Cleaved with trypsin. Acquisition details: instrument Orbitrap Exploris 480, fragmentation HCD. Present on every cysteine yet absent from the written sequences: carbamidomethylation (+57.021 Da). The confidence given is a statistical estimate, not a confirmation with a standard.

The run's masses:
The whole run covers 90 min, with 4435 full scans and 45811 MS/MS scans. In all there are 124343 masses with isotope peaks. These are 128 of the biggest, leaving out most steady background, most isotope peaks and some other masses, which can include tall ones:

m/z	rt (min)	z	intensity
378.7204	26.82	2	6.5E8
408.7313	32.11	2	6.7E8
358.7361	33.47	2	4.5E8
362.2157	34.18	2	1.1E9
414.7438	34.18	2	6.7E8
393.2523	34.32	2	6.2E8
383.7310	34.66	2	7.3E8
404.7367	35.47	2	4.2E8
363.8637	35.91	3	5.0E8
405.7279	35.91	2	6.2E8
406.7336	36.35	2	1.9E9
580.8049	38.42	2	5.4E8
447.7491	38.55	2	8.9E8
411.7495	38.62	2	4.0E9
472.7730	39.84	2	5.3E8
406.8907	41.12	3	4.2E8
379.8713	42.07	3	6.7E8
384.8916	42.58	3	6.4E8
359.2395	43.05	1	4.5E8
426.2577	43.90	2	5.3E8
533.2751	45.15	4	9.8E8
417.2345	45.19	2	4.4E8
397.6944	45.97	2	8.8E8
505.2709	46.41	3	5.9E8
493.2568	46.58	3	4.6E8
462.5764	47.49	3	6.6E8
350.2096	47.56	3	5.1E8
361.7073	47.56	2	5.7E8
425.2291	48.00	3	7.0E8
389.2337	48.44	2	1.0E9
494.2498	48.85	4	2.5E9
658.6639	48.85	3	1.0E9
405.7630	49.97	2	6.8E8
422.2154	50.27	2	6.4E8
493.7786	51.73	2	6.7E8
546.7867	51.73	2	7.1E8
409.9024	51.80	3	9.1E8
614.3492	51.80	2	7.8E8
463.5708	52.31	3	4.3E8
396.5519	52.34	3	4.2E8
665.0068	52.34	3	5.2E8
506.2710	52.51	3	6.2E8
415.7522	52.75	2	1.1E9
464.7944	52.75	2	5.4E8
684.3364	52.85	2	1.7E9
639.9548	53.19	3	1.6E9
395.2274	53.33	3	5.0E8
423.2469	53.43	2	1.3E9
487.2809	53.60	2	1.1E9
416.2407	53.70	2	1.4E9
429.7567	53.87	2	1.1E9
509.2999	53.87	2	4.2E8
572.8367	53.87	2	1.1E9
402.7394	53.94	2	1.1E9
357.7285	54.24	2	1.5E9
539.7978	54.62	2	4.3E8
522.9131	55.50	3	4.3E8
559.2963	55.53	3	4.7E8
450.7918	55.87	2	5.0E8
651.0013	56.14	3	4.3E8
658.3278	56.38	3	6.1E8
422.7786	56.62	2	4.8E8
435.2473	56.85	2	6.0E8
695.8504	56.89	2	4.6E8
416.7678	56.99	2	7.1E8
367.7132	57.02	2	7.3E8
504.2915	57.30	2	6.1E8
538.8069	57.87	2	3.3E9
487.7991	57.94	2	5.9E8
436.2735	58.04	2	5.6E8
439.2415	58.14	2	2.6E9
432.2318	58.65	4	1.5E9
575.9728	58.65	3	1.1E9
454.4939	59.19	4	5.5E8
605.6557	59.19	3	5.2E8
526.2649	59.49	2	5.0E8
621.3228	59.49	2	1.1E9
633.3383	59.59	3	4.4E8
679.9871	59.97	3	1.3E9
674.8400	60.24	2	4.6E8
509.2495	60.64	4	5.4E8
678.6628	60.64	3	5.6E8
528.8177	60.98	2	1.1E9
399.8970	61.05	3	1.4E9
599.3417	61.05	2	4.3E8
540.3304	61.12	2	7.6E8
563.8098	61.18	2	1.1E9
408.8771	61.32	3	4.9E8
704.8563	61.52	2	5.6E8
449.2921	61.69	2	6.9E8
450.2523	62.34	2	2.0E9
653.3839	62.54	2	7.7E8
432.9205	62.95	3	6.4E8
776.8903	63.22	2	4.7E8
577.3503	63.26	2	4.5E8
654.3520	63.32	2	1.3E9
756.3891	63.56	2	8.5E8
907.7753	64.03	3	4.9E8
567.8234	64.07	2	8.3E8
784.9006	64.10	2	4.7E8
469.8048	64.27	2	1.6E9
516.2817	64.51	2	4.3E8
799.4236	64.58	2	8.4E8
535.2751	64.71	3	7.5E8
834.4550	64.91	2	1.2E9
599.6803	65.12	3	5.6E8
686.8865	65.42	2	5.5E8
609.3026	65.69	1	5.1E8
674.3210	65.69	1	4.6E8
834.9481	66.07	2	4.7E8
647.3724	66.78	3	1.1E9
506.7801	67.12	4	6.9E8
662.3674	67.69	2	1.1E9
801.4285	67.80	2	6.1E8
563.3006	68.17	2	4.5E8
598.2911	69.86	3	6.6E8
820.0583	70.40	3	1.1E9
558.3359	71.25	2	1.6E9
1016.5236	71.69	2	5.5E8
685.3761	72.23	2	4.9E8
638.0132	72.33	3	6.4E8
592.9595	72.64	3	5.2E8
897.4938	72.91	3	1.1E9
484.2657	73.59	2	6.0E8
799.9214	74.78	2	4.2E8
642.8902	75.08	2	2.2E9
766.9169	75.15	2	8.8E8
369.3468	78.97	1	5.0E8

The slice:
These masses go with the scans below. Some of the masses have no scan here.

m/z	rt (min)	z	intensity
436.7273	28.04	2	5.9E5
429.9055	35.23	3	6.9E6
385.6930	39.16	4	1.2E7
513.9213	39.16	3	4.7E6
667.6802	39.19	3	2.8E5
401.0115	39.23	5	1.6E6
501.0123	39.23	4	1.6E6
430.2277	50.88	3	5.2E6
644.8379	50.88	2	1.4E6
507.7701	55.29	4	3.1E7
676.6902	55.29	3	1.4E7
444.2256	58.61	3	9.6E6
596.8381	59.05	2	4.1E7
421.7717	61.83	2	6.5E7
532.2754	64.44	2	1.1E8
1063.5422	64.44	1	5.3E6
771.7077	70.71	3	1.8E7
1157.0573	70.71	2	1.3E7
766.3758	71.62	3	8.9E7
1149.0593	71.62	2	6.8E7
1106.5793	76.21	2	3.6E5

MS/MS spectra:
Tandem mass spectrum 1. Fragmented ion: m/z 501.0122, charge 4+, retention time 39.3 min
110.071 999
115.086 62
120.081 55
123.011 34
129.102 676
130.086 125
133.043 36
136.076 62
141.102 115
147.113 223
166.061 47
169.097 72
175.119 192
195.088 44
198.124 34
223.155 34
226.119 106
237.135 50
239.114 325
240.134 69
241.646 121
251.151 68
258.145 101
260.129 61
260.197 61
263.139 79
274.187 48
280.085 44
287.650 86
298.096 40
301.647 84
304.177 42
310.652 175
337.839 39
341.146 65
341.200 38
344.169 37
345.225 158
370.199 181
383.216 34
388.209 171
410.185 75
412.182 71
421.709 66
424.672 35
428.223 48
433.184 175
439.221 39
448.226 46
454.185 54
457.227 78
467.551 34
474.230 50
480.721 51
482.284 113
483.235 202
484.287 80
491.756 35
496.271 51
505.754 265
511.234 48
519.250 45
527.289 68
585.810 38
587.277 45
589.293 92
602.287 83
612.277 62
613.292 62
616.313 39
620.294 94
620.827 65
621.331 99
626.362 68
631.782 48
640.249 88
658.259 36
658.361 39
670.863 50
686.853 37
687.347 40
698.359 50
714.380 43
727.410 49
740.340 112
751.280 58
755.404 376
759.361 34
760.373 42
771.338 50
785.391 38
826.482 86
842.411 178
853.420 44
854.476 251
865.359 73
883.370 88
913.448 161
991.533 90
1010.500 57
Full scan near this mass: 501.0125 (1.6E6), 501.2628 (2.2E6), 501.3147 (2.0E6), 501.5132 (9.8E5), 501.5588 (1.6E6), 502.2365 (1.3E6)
Peak identities: y1 +R (175.119), y2 +V (274.187), y3 +A (345.225), y4 +H (482.284), y4(2+) (241.646), y6 +SE (698.359), y7 +S (785.391), y8 +G (842.411), y8(2+) (421.709), y9 +A (913.448), y9(2+) (457.227), y10 +P (1010.500), y10(2+) (505.754), b4 (428.223), b5 +V (527.289), b6 +V (626.362), b7 +E (755.404), b8 +V (854.476), b9 +H (991.533), b9(2+) (496.271), b15(2+) (760.373), y9-H2O(2+) (448.226), b2-NH3(2+) (120.081), b14-H2O(2+) (686.853), b14-NH3(2+) (687.347), a7 (727.410), a8 (826.482), PAG internal (226.119), imm H (110.071)
Proposed sequence: VRGDVVEVHPAGSSEHAVR (99%)

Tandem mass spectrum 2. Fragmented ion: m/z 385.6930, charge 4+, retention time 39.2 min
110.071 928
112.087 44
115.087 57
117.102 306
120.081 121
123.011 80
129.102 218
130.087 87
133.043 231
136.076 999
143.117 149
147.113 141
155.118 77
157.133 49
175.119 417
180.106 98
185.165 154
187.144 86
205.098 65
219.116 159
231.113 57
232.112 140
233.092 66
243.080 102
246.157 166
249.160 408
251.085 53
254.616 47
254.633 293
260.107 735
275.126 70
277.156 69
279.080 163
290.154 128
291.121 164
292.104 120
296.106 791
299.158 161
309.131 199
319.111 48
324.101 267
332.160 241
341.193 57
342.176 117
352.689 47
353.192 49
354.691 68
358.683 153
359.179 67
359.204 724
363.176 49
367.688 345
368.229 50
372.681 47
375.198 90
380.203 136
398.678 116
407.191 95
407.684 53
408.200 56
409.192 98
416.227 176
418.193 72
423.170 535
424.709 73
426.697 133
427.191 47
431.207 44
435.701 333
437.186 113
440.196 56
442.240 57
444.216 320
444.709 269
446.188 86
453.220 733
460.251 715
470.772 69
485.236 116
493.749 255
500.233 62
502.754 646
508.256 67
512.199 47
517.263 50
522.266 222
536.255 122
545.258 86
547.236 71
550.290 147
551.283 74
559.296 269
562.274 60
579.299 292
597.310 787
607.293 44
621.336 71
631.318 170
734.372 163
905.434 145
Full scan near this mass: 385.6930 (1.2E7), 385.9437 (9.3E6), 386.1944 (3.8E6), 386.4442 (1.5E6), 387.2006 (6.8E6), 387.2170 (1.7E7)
Peak identities: y1 +R (175.119), y3 +PS (359.204), y3(2+) (180.106), y4 +T (460.251), y5 +H (597.310), y5(2+) (299.158), y6 +H (734.372), y6(2+) (367.688), y7(2+) +N (424.709), y8 +G (905.434), y8(2+) (453.220), y9(2+) +V (502.754), y10(2+) +I (559.296), b2 +VC (260.107), b3 +Y (423.170), b4 +I (536.255), y3-H2O (341.193), y3-NH3 (342.176), y4-H2O (442.240), y5-H2O (579.299), y5-H2O(2+) (290.154), y6-H2O(2+) (358.683), y8-H2O(2+) (444.216), y8-NH3(2+) (444.709), y9-H2O(2+) (493.749), y10-H2O(2+) (550.290), a2 (232.112), a4 (508.256), YI-CO internal (249.160), HH internal (275.126), YI internal (277.156), CY-CO internal (296.106), GNH internal (309.131), CY internal (324.101), VGNH internal (408.200), CYI internal (437.186), GNHH internal (446.188), imm H (110.071), imm R-NH3 (112.087), imm C(cam) (133.043), imm Y (136.076)
Proposed sequence: VCYIVGNHHTPSR (99%)

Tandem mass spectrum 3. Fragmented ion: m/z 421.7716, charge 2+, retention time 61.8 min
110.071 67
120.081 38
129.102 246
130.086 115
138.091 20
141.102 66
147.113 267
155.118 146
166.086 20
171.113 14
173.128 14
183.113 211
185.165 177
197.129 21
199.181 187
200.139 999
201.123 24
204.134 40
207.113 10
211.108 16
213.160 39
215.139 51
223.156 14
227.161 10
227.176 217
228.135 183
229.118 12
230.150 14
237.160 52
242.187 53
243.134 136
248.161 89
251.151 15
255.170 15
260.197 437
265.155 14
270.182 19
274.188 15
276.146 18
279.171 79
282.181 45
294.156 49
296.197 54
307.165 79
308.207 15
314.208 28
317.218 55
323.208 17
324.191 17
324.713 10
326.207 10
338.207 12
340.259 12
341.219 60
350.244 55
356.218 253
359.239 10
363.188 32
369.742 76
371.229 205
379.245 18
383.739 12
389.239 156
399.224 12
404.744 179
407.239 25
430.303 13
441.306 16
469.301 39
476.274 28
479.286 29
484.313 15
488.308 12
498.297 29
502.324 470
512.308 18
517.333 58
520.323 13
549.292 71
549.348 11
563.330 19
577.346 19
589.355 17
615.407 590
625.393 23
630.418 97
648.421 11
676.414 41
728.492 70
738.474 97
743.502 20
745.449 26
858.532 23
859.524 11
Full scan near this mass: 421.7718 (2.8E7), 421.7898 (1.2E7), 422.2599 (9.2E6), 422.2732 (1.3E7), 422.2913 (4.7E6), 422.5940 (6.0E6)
Peak identities: y1 +K (147.113), y2 +L (260.197), y3 +E (389.239), y4 +L (502.324), y5 +L (615.407), y5(2+) (308.207), y6 +L (728.492), b2 +NL (228.135), b3 +L (341.219), y1-H2O (129.102), y1-NH3 (130.086), y2-H2O (242.187), y3-H2O (371.229), y4-H2O (484.313), b2-NH3 (211.108), b3-H2O (323.208), b3-NH3 (324.191), a2 (200.139), LL-CO internal (199.181), LE-CO internal (215.139), LL internal (227.176), LE internal (243.134), LLE-H2O internal (338.207), LLL internal (340.259), LLE internal (356.218), LLLE internal (469.301)
Proposed sequence: NLLLELK (98%)
Probable second peptide in the scan: LGVHLGVLLDTK/3 at m/z 422.26, with b2 (171.113), y2 (248.161), b3 (270.182), y3 (363.188), b4 (407.239), y4 (476.274), b5 (520.323), b6 (577.346), y5 (589.355), b7 (676.414), y7 (745.449), y8 (858.532)

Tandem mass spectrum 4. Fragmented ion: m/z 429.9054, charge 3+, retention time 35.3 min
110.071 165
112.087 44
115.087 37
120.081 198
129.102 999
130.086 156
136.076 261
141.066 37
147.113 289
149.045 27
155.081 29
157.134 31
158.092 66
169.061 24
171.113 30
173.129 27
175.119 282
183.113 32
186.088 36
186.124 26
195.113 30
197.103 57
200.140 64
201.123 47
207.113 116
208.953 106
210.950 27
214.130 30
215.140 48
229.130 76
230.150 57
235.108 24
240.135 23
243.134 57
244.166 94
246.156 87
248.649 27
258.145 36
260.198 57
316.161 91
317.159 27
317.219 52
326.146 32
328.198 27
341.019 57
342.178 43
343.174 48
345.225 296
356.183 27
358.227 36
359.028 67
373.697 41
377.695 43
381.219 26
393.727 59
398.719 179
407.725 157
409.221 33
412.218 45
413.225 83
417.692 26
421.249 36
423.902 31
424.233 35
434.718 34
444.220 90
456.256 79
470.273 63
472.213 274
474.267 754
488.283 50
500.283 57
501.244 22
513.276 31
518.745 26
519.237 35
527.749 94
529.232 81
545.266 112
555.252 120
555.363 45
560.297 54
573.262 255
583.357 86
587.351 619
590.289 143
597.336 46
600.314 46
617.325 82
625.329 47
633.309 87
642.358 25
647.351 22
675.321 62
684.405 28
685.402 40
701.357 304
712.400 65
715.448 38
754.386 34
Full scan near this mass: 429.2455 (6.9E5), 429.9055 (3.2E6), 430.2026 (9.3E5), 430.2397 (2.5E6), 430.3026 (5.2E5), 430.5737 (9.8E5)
Peak identities: y1 +R (175.119), y2 +A (246.156), y3 +V (345.225), y4 +E (474.267), y5 +L (587.351), y6 +K (715.448), y6(2+) (358.227), b2 +GR (214.130), b3 +E (343.174), b4 +E (472.213), b5 +T (573.262), b6 +K (701.357), b7(2+) +L (407.725), y1-NH3 (158.092), y2-NH3 (229.130), y3-NH3 (328.198), y4-H2O (456.256), b2-NH3 (197.103), b3-NH3 (326.146), b5-H2O (555.252), b6-H2O(2+) (342.178), b7-H2O(2+) (398.719), a4 (444.220), a5 (545.266), precursor-H2O(3+) (423.902), precursor-NH3(3+) (424.233), VA internal (171.113), LE-CO internal (215.140), TK internal (230.150), LE internal (243.134), imm R-NH3 (112.087)
Proposed sequence: GREETKLEVAR (99%)

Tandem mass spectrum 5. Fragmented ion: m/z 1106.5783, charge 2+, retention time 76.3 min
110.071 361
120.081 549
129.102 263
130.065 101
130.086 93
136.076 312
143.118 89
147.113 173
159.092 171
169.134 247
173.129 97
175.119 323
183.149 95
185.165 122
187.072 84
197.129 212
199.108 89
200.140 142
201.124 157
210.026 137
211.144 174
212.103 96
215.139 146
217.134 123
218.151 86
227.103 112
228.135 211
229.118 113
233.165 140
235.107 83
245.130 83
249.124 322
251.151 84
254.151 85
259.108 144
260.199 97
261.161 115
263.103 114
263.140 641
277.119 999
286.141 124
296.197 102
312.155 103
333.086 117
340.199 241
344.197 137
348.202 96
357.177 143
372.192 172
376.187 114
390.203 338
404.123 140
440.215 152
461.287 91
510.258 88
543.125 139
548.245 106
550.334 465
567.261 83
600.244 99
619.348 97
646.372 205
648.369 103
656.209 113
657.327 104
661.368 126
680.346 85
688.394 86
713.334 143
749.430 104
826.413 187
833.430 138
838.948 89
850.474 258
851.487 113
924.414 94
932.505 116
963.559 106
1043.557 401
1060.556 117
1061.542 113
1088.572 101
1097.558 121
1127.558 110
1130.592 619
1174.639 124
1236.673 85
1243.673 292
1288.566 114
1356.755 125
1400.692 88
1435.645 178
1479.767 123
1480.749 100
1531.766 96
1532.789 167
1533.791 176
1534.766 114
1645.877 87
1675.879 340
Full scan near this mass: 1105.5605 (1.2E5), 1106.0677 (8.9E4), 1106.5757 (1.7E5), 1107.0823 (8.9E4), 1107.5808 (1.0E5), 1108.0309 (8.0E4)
Peak identities: y3 +HLA (340.199), y5 +PL (550.334), y7 +AQ (749.430), y8 +T (850.474), y9 +I (963.559), y11 +CL (1236.673), y13 +DQ (1479.767), y15 +PV (1675.879), b2 +EF (277.119), b3 +I (390.203), b13 (1534.766), y6-NH3 (661.368), b2-H2O (259.108), b3-H2O (372.192), a2 (249.124), precursor-H2O(2+) (1097.558), PVD internal (312.155), FPV internal (344.197), PLH internal (348.202), DQC internal (404.123), PVDQ internal (440.215), PLHL internal (461.287), PVDQC internal (600.244), PVDQCL internal (713.334), imm H (110.071), imm F (120.081)
Proposed sequence: EFIFPVDQCLITAQPLHLA (99%)

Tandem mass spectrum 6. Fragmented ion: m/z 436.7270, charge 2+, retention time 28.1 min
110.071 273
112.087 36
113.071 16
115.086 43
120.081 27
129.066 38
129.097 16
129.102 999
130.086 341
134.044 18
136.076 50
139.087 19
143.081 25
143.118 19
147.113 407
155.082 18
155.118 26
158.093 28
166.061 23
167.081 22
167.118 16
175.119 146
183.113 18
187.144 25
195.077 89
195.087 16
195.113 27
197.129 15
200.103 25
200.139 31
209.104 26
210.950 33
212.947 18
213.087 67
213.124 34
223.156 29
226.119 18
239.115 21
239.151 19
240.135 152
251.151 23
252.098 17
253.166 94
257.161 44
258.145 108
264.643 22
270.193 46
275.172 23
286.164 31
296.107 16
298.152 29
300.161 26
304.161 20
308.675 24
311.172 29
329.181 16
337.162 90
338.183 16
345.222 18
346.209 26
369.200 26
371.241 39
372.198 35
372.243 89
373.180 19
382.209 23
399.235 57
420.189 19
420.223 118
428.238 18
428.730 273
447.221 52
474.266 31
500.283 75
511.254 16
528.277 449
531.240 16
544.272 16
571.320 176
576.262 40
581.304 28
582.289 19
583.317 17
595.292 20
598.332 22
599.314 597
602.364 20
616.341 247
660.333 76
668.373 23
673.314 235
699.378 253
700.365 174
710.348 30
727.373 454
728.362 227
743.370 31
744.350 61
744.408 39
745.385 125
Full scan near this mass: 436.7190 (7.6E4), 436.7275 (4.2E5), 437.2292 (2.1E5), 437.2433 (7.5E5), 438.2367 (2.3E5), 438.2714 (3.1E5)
Peak identities: y1 +K (147.113), y4 +ADN (447.221), y5 +P (544.272), y6 +E (673.314), y6(2+) (337.162), y7 +A (744.350), b2 +KA (200.139), b3 +E (329.181), y1-H2O (129.102), y1-NH3 (130.086), b2-NH3 (183.113), b3-H2O (311.172), b5-H2O(2+) (240.135)
Proposed sequence: KAEPADNK (95%)

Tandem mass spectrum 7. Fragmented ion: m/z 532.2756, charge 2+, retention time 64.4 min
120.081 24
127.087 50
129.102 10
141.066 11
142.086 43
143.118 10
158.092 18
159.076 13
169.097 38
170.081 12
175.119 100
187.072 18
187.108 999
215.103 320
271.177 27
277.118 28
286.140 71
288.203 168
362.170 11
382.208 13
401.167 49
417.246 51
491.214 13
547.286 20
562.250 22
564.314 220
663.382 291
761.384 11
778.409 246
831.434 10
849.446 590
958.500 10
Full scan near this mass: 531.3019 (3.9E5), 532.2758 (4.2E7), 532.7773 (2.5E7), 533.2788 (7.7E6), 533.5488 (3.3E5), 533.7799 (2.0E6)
Peak identities: y1 +R (175.119), y2 +I (288.203), y3 +E (417.246), y4 +F (564.314), y5 +V (663.382), y6 +D (778.409), y7 +A (849.446), b2 +DV (215.103), b3 +A (286.140), b4 +D (401.167), y1-NH3 (158.092), y2-NH3 (271.177), y4-NH3 (547.286), y6-NH3 (761.384), y7-H2O (831.434), a2 (187.108), AD-CO internal (159.076), AD internal (187.072), FE internal (277.118), DVF internal (362.170), DVFE internal (491.214), imm F (120.081)
Proposed sequence: DVADVFEIR (99%)

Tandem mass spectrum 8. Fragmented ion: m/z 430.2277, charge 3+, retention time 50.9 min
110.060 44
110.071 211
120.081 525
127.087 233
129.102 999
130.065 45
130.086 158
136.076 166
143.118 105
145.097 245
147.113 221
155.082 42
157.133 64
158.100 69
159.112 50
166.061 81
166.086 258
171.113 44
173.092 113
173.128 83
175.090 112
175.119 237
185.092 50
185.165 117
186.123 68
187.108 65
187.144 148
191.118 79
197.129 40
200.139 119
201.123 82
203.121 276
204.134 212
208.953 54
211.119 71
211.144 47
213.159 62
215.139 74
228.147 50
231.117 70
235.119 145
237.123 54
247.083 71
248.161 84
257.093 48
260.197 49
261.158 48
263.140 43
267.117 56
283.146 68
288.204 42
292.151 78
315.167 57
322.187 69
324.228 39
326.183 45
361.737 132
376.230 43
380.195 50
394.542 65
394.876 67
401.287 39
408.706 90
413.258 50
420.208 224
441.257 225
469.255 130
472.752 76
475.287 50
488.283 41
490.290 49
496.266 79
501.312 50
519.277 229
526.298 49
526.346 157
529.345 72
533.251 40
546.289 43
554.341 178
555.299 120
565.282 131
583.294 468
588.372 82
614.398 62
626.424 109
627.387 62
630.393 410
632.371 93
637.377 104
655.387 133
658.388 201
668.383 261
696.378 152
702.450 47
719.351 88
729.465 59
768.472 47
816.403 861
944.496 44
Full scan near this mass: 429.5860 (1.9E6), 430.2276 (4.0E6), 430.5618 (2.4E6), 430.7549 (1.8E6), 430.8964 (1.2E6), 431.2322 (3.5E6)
Peak identities: y1 +R (175.119), y2 +F (322.187), y3 +F (469.255), y5 +SY (719.351), y6 +P (816.403), y6(2+) (408.706), y7 +K (944.496), y7(2+) (472.752), b2 +AT (173.092), b2-H2O (155.082), a2 (145.097), imm F (120.081), imm Y (136.076)
Proposed sequence: ATTAKPSYFFR (99%)

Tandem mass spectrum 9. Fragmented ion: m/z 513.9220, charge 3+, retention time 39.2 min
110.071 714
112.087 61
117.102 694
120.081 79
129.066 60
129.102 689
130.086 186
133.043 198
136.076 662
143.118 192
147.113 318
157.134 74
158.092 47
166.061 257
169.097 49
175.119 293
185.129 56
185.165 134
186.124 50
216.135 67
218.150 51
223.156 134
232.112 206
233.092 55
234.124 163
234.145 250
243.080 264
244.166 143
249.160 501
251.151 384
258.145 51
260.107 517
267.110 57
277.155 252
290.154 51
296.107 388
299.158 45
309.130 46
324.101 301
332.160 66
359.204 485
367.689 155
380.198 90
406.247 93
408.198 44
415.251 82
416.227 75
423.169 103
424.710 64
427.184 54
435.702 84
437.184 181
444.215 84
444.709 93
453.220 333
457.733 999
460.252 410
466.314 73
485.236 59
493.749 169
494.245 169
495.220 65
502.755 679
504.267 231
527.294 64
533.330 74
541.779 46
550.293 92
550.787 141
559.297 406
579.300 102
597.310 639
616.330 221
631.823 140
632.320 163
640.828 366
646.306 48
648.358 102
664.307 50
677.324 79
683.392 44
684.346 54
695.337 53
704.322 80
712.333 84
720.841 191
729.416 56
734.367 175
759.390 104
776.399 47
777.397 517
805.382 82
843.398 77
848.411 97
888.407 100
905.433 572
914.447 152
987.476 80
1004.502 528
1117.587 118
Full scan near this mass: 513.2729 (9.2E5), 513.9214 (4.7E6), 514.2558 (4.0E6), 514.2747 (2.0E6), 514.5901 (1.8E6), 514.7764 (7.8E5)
Same neutral mass as scan 2, at another charge and at about the same time. Shared peaks include that scan's y5(2+), y6, y6(2+), y7(2+), y8, y8(2+), y9(2+) and y10(2+).
Peak identities: y1 +R (175.119), y3 +PS (359.204), y4 +T (460.252), y5 +H (597.310), y5(2+) (299.158), y6 +H (734.367), y6(2+) (367.689), y7 +N (848.411), y7(2+) (424.710), y8 +G (905.433), y8(2+) (453.220), y9 +V (1004.502), y9(2+) (502.755), y10 +I (1117.587), y10(2+) (559.297), y11(2+) +Y (640.828), y12(2+) +C (720.841), b2 +VC (260.107), b3 +Y (423.169), y1-NH3 (158.092), y5-H2O (579.300), y5-H2O(2+) (290.154), y8-NH3 (888.407), y8-H2O(2+) (444.215), y8-NH3(2+) (444.709), y9-NH3 (987.476), y9-H2O(2+) (493.749), y9-NH3(2+) (494.245), y10-H2O(2+) (550.293), y10-NH3(2+) (550.787), y11-H2O(2+) (631.823), y11-NH3(2+) (632.320), y12-NH3(2+) (712.333), a2 (232.112), YI-CO internal (249.160), YI internal (277.155), CY-CO internal (296.107), GNH internal (309.130), CY internal (324.101), VGNH internal (408.198), CYI internal (437.184), imm H (110.071), imm R-NH3 (112.087), imm C(cam) (133.043), imm Y (136.076)
Proposed sequence: VCYIVGNHHTPSR (99%)
Probable second peptide in the scan: IHEDLSVSK/2 at m/z 514.27, with y1 (147.113), y2 (234.145), b2 (251.151), b4 (495.220), y5 (533.330), y6 (648.358), b6 (695.337), y7 (777.397)

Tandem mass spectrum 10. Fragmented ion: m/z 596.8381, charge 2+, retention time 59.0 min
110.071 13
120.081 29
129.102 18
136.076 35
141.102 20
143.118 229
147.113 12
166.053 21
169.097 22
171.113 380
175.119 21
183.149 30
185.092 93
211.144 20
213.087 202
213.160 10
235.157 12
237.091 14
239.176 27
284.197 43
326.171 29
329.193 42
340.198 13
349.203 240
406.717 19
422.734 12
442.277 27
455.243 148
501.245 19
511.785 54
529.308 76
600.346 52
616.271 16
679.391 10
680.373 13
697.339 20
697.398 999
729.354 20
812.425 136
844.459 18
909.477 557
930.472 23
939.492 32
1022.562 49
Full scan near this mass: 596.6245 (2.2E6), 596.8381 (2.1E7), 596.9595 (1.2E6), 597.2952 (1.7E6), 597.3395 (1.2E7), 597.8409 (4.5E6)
Peak identities: y1 +R (175.119), y3 +GP (329.193), y4 +L (442.277), y5 +S (529.308), y6 +A (600.346), y7 +P (697.398), y7(2+) (349.203), y8 +D (812.425), y8(2+) (406.717), y9 +P (909.477), y9(2+) (455.243), y10 +L (1022.562), y10(2+) (511.785), b2 +AV (171.113), b3 +L (284.197), y7-H2O (679.391), y7-NH3 (680.373), y7-H2O(2+) (340.198), a2 (143.118), PA-CO internal (141.102), PA internal (169.097), LP-CO internal (183.149), PD-CO internal (185.092), LP internal (211.144), PD internal (213.087), VL internal (213.160), LPD internal (326.171)
Proposed sequence: AVLPDPASLGPR (99%)

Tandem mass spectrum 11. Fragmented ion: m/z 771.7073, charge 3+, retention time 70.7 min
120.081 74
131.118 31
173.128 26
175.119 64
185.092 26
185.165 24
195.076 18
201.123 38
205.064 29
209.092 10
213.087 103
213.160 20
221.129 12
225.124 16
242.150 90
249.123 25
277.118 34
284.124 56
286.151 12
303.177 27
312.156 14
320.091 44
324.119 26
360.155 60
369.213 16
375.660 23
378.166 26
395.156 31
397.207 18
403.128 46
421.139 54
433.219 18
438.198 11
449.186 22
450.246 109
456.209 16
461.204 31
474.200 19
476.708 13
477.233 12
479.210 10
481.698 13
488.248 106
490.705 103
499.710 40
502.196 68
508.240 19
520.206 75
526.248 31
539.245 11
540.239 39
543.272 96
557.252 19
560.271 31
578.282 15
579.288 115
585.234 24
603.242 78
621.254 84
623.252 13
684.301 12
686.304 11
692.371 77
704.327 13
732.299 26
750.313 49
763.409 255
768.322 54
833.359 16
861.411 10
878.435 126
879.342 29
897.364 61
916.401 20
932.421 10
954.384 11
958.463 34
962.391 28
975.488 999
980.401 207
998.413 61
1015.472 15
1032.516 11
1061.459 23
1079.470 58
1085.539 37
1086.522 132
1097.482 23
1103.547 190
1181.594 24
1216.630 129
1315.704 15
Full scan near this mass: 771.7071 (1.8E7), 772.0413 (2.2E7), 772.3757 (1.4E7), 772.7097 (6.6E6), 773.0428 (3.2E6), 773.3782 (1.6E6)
Peak identities: y1 +R (175.119), y2 +Q (303.177), y3 +F (450.246), y4 +E (579.288), y5 +L (692.371), y6 +A (763.409), y7 +D (878.435), y8 +P (975.488), y8(2+) (488.248), y9 +Q (1103.547), y10 +I (1216.630), y11 +V (1315.704), b2 +M[Oxidation]G (205.064), b3 +D (320.091), b4 +T (421.139), b5 +V (520.206), b6 +T (621.254), b7 +F (768.322), b8 +E (897.364), b9 +T (998.413), b10 +V (1097.482), y2-NH3 (286.151), y3-NH3 (433.219), y7-NH3 (861.411), y8-NH3 (958.463), y9-H2O (1085.539), y9-NH3 (1086.522), y9-H2O(2+) (543.272), b4-H2O (403.128), b5-CH4SO (456.209), b5-H2O (502.196), b6-CH4SO (557.252), b6-H2O (603.242), b7-CH4SO (704.327), b7-H2O (750.313), b9-H2O (980.401), b10-H2O (1079.470), TV-CO internal (173.128), PD-CO internal (185.092), VI-CO internal (185.165), TV internal (201.123), PD internal (213.087), VI internal (213.160), TF-CO internal (221.129), IQ internal (242.150), TF internal (249.123), FE internal (277.118), PDA internal (284.124), TFE-H2O internal (360.155), TFE internal (378.166), PDAL internal (397.207), VTFE internal (477.233), TFET internal (479.210), PDALE internal (526.248), imm F (120.081)
Proposed sequence: M[Oxidation]GDTVTFETVIQPDALEFQR (99%)

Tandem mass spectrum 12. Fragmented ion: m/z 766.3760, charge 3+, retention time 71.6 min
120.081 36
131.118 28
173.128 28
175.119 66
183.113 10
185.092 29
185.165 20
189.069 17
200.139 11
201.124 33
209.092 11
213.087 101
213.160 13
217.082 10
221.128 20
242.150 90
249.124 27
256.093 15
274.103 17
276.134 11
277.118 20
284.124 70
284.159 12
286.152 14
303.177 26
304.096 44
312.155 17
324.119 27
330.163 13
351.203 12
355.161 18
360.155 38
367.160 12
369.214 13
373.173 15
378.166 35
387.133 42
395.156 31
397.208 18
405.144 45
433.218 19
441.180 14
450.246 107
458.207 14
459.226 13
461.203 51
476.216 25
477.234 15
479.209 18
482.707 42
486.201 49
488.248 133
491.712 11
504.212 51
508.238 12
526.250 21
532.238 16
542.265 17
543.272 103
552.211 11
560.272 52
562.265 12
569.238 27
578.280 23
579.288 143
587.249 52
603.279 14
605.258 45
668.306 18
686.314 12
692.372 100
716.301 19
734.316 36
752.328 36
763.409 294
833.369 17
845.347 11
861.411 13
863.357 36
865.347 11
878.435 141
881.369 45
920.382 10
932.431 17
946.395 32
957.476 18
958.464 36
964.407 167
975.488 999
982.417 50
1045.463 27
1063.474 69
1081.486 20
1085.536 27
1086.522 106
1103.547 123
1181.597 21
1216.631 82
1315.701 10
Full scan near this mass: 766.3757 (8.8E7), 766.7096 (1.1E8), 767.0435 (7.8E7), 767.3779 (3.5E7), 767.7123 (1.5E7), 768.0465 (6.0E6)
Against scan 11, this peptide measures about 15.99 Da lighter. Recurring here: scan 11's y5, y6, y7, y8, y8(2+), y9, y10 and y11. Moved by the same mass: scan 11's b2 to 189.069, b3 to 304.096, b4 to 405.144, b5 to 504.212, b6 to 605.258.
Peak identities: y1 +R (175.119), y2 +Q (303.177), y3 +F (450.246), y4 +E (579.288), y5 +L (692.372), y6 +A (763.409), y7 +D (878.435), y8 +P (975.488), y8(2+) (488.248), y9 +Q (1103.547), y10 +I (1216.631), y11 +V (1315.701), b2 +MG (189.069), b3 +D (304.096), b4 +T (405.144), b5 +V (504.212), b6 +T (605.258), b7 +F (752.328), b8 +E (881.369), b9 +T (982.417), b10 +V (1081.486), y2-NH3 (286.152), y3-NH3 (433.218), y4-NH3 (562.265), y7-NH3 (861.411), y8-H2O (957.476), y8-NH3 (958.464), y9-H2O (1085.536), y9-NH3 (1086.522), y9-H2O(2+) (543.272), b4-H2O (387.133), b5-H2O (486.201), b6-H2O (587.249), b7-H2O (734.316), b8-H2O (863.357), b9-H2O (964.407), b10-H2O (1063.474), a5 (476.216), TV-CO internal (173.128), TV-H2O internal (183.113), PD-CO internal (185.092), VI-CO internal (185.165), TV internal (201.124), PD internal (213.087), VI internal (213.160), DT internal (217.082), TF-CO internal (221.128), IQ internal (242.150), TF internal (249.124), GDT-H2O internal (256.093), GDT internal (274.103), FQ internal (276.134), FE internal (277.118), PDA internal (284.124), ETV-H2O internal (312.155), ETV internal (330.163), TFE-H2O internal (360.155), GDTV internal (373.173), TFE internal (378.166), PDAL internal (397.208), VTFE internal (477.234), PDALE internal (526.250), imm F (120.081)
Proposed sequence: MGDTVTFETVIQPDALEFQR (99%)

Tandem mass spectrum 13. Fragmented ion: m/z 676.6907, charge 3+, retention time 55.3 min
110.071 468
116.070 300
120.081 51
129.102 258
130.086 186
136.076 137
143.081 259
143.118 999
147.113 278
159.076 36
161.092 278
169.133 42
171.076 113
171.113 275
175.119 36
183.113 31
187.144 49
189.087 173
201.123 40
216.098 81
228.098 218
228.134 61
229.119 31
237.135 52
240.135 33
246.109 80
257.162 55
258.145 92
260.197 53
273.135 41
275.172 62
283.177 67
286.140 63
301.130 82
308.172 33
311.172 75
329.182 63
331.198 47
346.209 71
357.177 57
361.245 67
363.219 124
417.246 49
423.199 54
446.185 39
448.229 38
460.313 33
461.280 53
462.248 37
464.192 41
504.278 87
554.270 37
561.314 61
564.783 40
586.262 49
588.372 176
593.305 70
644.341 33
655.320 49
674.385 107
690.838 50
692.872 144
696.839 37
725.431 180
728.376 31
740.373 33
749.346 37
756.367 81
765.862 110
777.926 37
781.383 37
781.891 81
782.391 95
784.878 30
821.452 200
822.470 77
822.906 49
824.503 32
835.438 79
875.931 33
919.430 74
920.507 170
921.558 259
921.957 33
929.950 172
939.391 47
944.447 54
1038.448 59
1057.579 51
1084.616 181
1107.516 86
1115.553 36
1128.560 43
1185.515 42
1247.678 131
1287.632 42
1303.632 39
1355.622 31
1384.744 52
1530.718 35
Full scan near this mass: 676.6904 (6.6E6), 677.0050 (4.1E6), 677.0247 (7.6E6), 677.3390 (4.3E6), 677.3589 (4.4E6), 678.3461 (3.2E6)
Peak identities: y1 +K (147.113), y2 +I (260.197), y3 +T (361.245), y4 +V (460.313), y6 +GA (588.372), y7 +H (725.431), y7(2+) (363.219), y8 +V (824.503), y9 +P (921.558), y9(2+) (461.280), y10 +Y (1084.616), y11 +Y (1247.678), y12 +H (1384.744), y12(2+) (692.872), y14(2+) +AV (777.926), y15(2+) +D (835.438), b2 +ST (189.087), b3 +G (246.109), b8 (781.383), b9 +Y (944.447), b10 +Y (1107.516), b12 +PV (1303.632), b15(2+) +HGA (784.878), y1-H2O (129.102), y1-NH3 (130.086), b2-H2O (171.076), b3-H2O (228.098), b17-H2O(2+) (875.931), a2 (161.092), GL-CO internal (143.118), TG internal (159.076), GL internal (171.113), VT-H2O internal (183.113), VT internal (201.123), GAV internal (228.134), LD internal (229.119), VH internal (237.135), HY-CO internal (273.135), GLD internal (286.140), HY internal (301.130), AVH internal (308.172), GAVT internal (329.182), GLDA internal (357.177), DAVH internal (423.199), PVHGA internal (462.248), HYY internal (464.192), PVHGAV internal (561.314), imm H (110.071), imm Y (136.076)
Proposed sequence: STGLDAVHYYPVHGAVTIK (99%)

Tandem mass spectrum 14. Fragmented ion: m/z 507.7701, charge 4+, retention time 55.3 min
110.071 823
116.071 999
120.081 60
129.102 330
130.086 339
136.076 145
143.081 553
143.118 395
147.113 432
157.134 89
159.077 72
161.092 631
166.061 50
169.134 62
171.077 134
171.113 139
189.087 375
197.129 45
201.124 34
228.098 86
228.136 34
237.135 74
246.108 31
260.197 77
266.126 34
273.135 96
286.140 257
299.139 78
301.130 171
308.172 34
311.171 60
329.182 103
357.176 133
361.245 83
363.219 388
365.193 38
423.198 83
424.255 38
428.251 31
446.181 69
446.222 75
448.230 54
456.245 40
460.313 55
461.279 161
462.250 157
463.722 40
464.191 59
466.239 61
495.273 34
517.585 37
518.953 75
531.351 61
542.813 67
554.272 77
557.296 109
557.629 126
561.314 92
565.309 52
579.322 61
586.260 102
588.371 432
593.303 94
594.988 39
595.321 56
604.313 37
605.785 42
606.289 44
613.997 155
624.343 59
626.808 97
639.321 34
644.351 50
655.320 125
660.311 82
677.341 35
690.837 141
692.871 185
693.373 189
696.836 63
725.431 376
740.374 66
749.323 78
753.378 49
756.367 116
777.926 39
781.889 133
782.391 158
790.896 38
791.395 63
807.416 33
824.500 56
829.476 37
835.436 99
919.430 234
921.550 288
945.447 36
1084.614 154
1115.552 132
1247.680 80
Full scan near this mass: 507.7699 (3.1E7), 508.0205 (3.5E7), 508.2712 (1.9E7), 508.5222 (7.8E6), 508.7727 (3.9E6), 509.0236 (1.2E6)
The same neutral mass as scan 13, in a different charge state and at about the same time. The peaks in common include scan 13's y8, y9, y9(2+), y10, y11, y12(2+), y14(2+) and y15(2+).
Peak identities: y1 +K (147.113), y2 +I (260.197), y3 +T (361.245), y4 +V (460.313), y5 +A (531.351), y6 +G (588.371), y7 +H (725.431), y7(2+) (363.219), y8 +V (824.500), y9 +P (921.550), y9(2+) (461.279), y10 +Y (1084.614), y10(2+) (542.813), y11 +Y (1247.680), y11(2+) (624.343), y12(2+) +H (692.871), y12(3+) (462.250), y13(3+) +V (495.273), y14(2+) +A (777.926), y14(3+) (518.953), y15(2+) +D (835.436), y15(3+) (557.296), y16(3+) +L (594.988), y17(3+) +G (613.997), b2 +ST (189.087), b3 +G (246.108), y1-H2O (129.102), y1-NH3 (130.086), b2-H2O (171.077), b3-H2O (228.098), b9-H2O(2+) (463.722), a2 (161.092), GL-CO internal (143.118), TG internal (159.077), PV-CO internal (169.134), GL internal (171.113), PV internal (197.129), VT internal (201.124), GAV internal (228.136), VH internal (237.135), HGA internal (266.126), HY-CO internal (273.135), GLD internal (286.140), HY internal (301.130), AVH internal (308.172), GAVT internal (329.182), GLDA internal (357.176), VHGA internal (365.193), DAVH internal (423.198), HYY internal (464.191), PVHGAV internal (561.314), imm H (110.071), imm Y (136.076), y15(3+) 13C (557.629), y16(3+) 13C (595.321), y12(2+) 13C (693.373)
Proposed sequence: STGLDAVHYYPVHGAVTIK (99%)

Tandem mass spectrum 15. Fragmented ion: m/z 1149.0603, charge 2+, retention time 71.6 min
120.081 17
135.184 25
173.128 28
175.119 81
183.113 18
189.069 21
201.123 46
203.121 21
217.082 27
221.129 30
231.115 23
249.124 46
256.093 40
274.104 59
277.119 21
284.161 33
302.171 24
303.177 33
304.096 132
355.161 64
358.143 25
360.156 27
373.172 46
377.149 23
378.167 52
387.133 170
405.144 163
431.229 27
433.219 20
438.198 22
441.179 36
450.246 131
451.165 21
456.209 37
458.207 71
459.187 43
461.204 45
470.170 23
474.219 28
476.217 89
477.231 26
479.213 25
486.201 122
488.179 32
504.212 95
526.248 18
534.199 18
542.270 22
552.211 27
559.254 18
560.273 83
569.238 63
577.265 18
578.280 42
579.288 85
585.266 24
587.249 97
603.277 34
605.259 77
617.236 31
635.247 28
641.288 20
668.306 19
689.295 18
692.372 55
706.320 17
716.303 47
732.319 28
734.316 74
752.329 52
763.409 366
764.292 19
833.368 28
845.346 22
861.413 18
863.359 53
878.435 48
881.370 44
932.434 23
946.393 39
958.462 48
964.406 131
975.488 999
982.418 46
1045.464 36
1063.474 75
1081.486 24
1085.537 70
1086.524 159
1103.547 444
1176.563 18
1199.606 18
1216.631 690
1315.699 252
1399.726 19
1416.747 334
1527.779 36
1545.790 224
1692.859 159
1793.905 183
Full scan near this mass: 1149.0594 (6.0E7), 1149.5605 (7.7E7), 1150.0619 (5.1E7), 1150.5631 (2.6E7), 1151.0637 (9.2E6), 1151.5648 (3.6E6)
Same neutral mass as scan 12, at another charge and at about the same time. Shared peaks include scan 12's y4, y5, y6, y7, y8, y9, y10 and y11.
Peak identities: y1 +R (175.119), y2 +Q (303.177), y3 +F (450.246), y4 +E (579.288), y5 +L (692.372), y6 +A (763.409), y7 +D (878.435), y8 +P (975.488), y9 +Q (1103.547), y10 +I (1216.631), y11 +V (1315.699), y12 +T (1416.747), y13 +E (1545.790), y14 +F (1692.859), y15 +T (1793.905), b2 +MG (189.069), b3 +D (304.096), b4 +T (405.144), b5 +V (504.212), b6 +T (605.259), b7 +F (752.329), b8 +E (881.370), b9 +T (982.418), b10 +V (1081.486), y3-NH3 (433.219), y7-NH3 (861.413), y8-NH3 (958.462), y9-H2O (1085.537), y9-NH3 (1086.524), y10-NH3 (1199.606), y12-NH3 (1399.726), y13-H2O (1527.779), b4-H2O (387.133), b5-H2O (486.201), b6-H2O (587.249), b7-H2O (734.316), b8-H2O (863.359), b9-H2O (964.406), b10-H2O (1063.474), b11-H2O (1176.563), a4 (377.149), a5 (476.217), a6 (577.265), TV-CO internal (173.128), TV-H2O internal (183.113), TV internal (201.123), DT internal (217.082), TF-CO internal (221.129), TF internal (249.124), GDT-H2O internal (256.093), GDT internal (274.104), FE internal (277.119), TVT-H2O internal (284.161), TVT internal (302.171), TFE-H2O internal (360.156), GDTV internal (373.172), TFE internal (378.167), VTFE internal (477.231), TFET internal (479.213), PDALE internal (526.248), imm F (120.081)
Proposed sequence: MGDTVTFETVIQPDALEFQR (99%)

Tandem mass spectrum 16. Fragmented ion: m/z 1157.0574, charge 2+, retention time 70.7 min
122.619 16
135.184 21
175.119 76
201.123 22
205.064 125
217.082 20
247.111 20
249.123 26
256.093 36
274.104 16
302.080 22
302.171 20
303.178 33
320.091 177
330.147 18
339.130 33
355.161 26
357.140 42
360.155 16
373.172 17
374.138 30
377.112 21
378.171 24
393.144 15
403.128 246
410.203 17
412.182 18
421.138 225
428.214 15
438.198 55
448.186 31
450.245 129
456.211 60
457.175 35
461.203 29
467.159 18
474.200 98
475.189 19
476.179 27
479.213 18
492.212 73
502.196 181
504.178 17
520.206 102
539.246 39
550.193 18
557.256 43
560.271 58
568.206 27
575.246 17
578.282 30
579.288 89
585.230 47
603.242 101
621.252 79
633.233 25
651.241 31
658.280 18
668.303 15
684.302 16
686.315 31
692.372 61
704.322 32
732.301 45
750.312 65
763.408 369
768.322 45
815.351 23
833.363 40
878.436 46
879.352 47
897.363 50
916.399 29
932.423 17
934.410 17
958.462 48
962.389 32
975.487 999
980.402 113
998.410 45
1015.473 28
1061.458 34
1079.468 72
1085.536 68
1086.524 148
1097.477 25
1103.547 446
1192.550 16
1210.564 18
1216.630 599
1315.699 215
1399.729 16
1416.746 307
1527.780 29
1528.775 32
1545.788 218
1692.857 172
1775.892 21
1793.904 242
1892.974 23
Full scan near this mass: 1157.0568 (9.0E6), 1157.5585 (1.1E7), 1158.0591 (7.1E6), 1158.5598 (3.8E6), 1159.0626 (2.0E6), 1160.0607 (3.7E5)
The same neutral mass as scan 11, in a different charge state and at about the same time. The peaks in common include scan 11's y4, y5, y6, y7, y8, y9, y10 and y11.
Peak identities: y1 +R (175.119), y2 +Q (303.178), y3 +F (450.245), y4 +E (579.288), y5 +L (692.372), y6 +A (763.408), y7 +D (878.436), y8 +P (975.487), y9 +Q (1103.547), y10 +I (1216.630), y11 +V (1315.699), y12 +T (1416.746), y13 +E (1545.788), y14 +F (1692.857), y15 +T (1793.904), y16 +V (1892.974), b2 +M[Oxidation]G (205.064), b3 +D (320.091), b4 +T (421.138), b5 +V (520.206), b6 +T (621.252), b7 +F (768.322), b8 +E (897.363), b9 +T (998.410), b10 +V (1097.477), b11 +I (1210.564), y8-NH3 (958.462), y9-H2O (1085.536), y9-NH3 (1086.524), y12-NH3 (1399.729), y13-H2O (1527.780), y13-NH3 (1528.775), y15-H2O (1775.892), b3-CH4SO (256.093), b3-H2O (302.080), b4-CH4SO (357.140), b4-H2O (403.128), b5-CH4SO (456.211), b5-H2O (502.196), b6-CH4SO (557.256), b6-H2O (603.242), b7-CH4SO (704.322), b7-H2O (750.312), b8-CH4SO (833.363), b8-H2O (879.352), b9-CH4SO (934.410), b9-H2O (980.402), b10-H2O (1079.468), b11-H2O (1192.550), a4 (393.144), a5 (492.212), TV internal (201.123), DT internal (217.082), TF internal (249.123), GDT internal (274.104), TVT internal (302.171), GDTV internal (373.172), QPDA internal (412.182), TFET internal (479.213)
Proposed sequence: M[Oxidation]GDTVTFETVIQPDALEFQR (99%)

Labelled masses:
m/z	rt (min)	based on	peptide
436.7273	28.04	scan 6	KAEPADNK
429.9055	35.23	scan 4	GREETKLEVAR
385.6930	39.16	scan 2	VCYIVGNHHTPSR
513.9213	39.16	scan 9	VCYIVGNHHTPSR
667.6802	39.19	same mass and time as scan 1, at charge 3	VRGDVVEVHPAGSSEHAVR
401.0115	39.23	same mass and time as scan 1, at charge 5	VRGDVVEVHPAGSSEHAVR
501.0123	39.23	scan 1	VRGDVVEVHPAGSSEHAVR
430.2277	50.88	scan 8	ATTAKPSYFFR
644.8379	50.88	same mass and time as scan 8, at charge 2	ATTAKPSYFFR
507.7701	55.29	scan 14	STGLDAVHYYPVHGAVTIK
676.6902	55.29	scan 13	STGLDAVHYYPVHGAVTIK
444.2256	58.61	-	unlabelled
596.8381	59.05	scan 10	AVLPDPASLGPR
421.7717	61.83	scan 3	NLLLELK
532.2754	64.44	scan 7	DVADVFEIR
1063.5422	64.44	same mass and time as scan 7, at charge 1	DVADVFEIR
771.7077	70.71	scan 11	M[Oxidation]GDTVTFETVIQPDALEFQR
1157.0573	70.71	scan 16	M[Oxidation]GDTVTFETVIQPDALEFQR
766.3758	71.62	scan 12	MGDTVTFETVIQPDALEFQR
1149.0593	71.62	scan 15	MGDTVTFETVIQPDALEFQR
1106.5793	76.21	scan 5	EFIFPVDQCLITAQPLHLA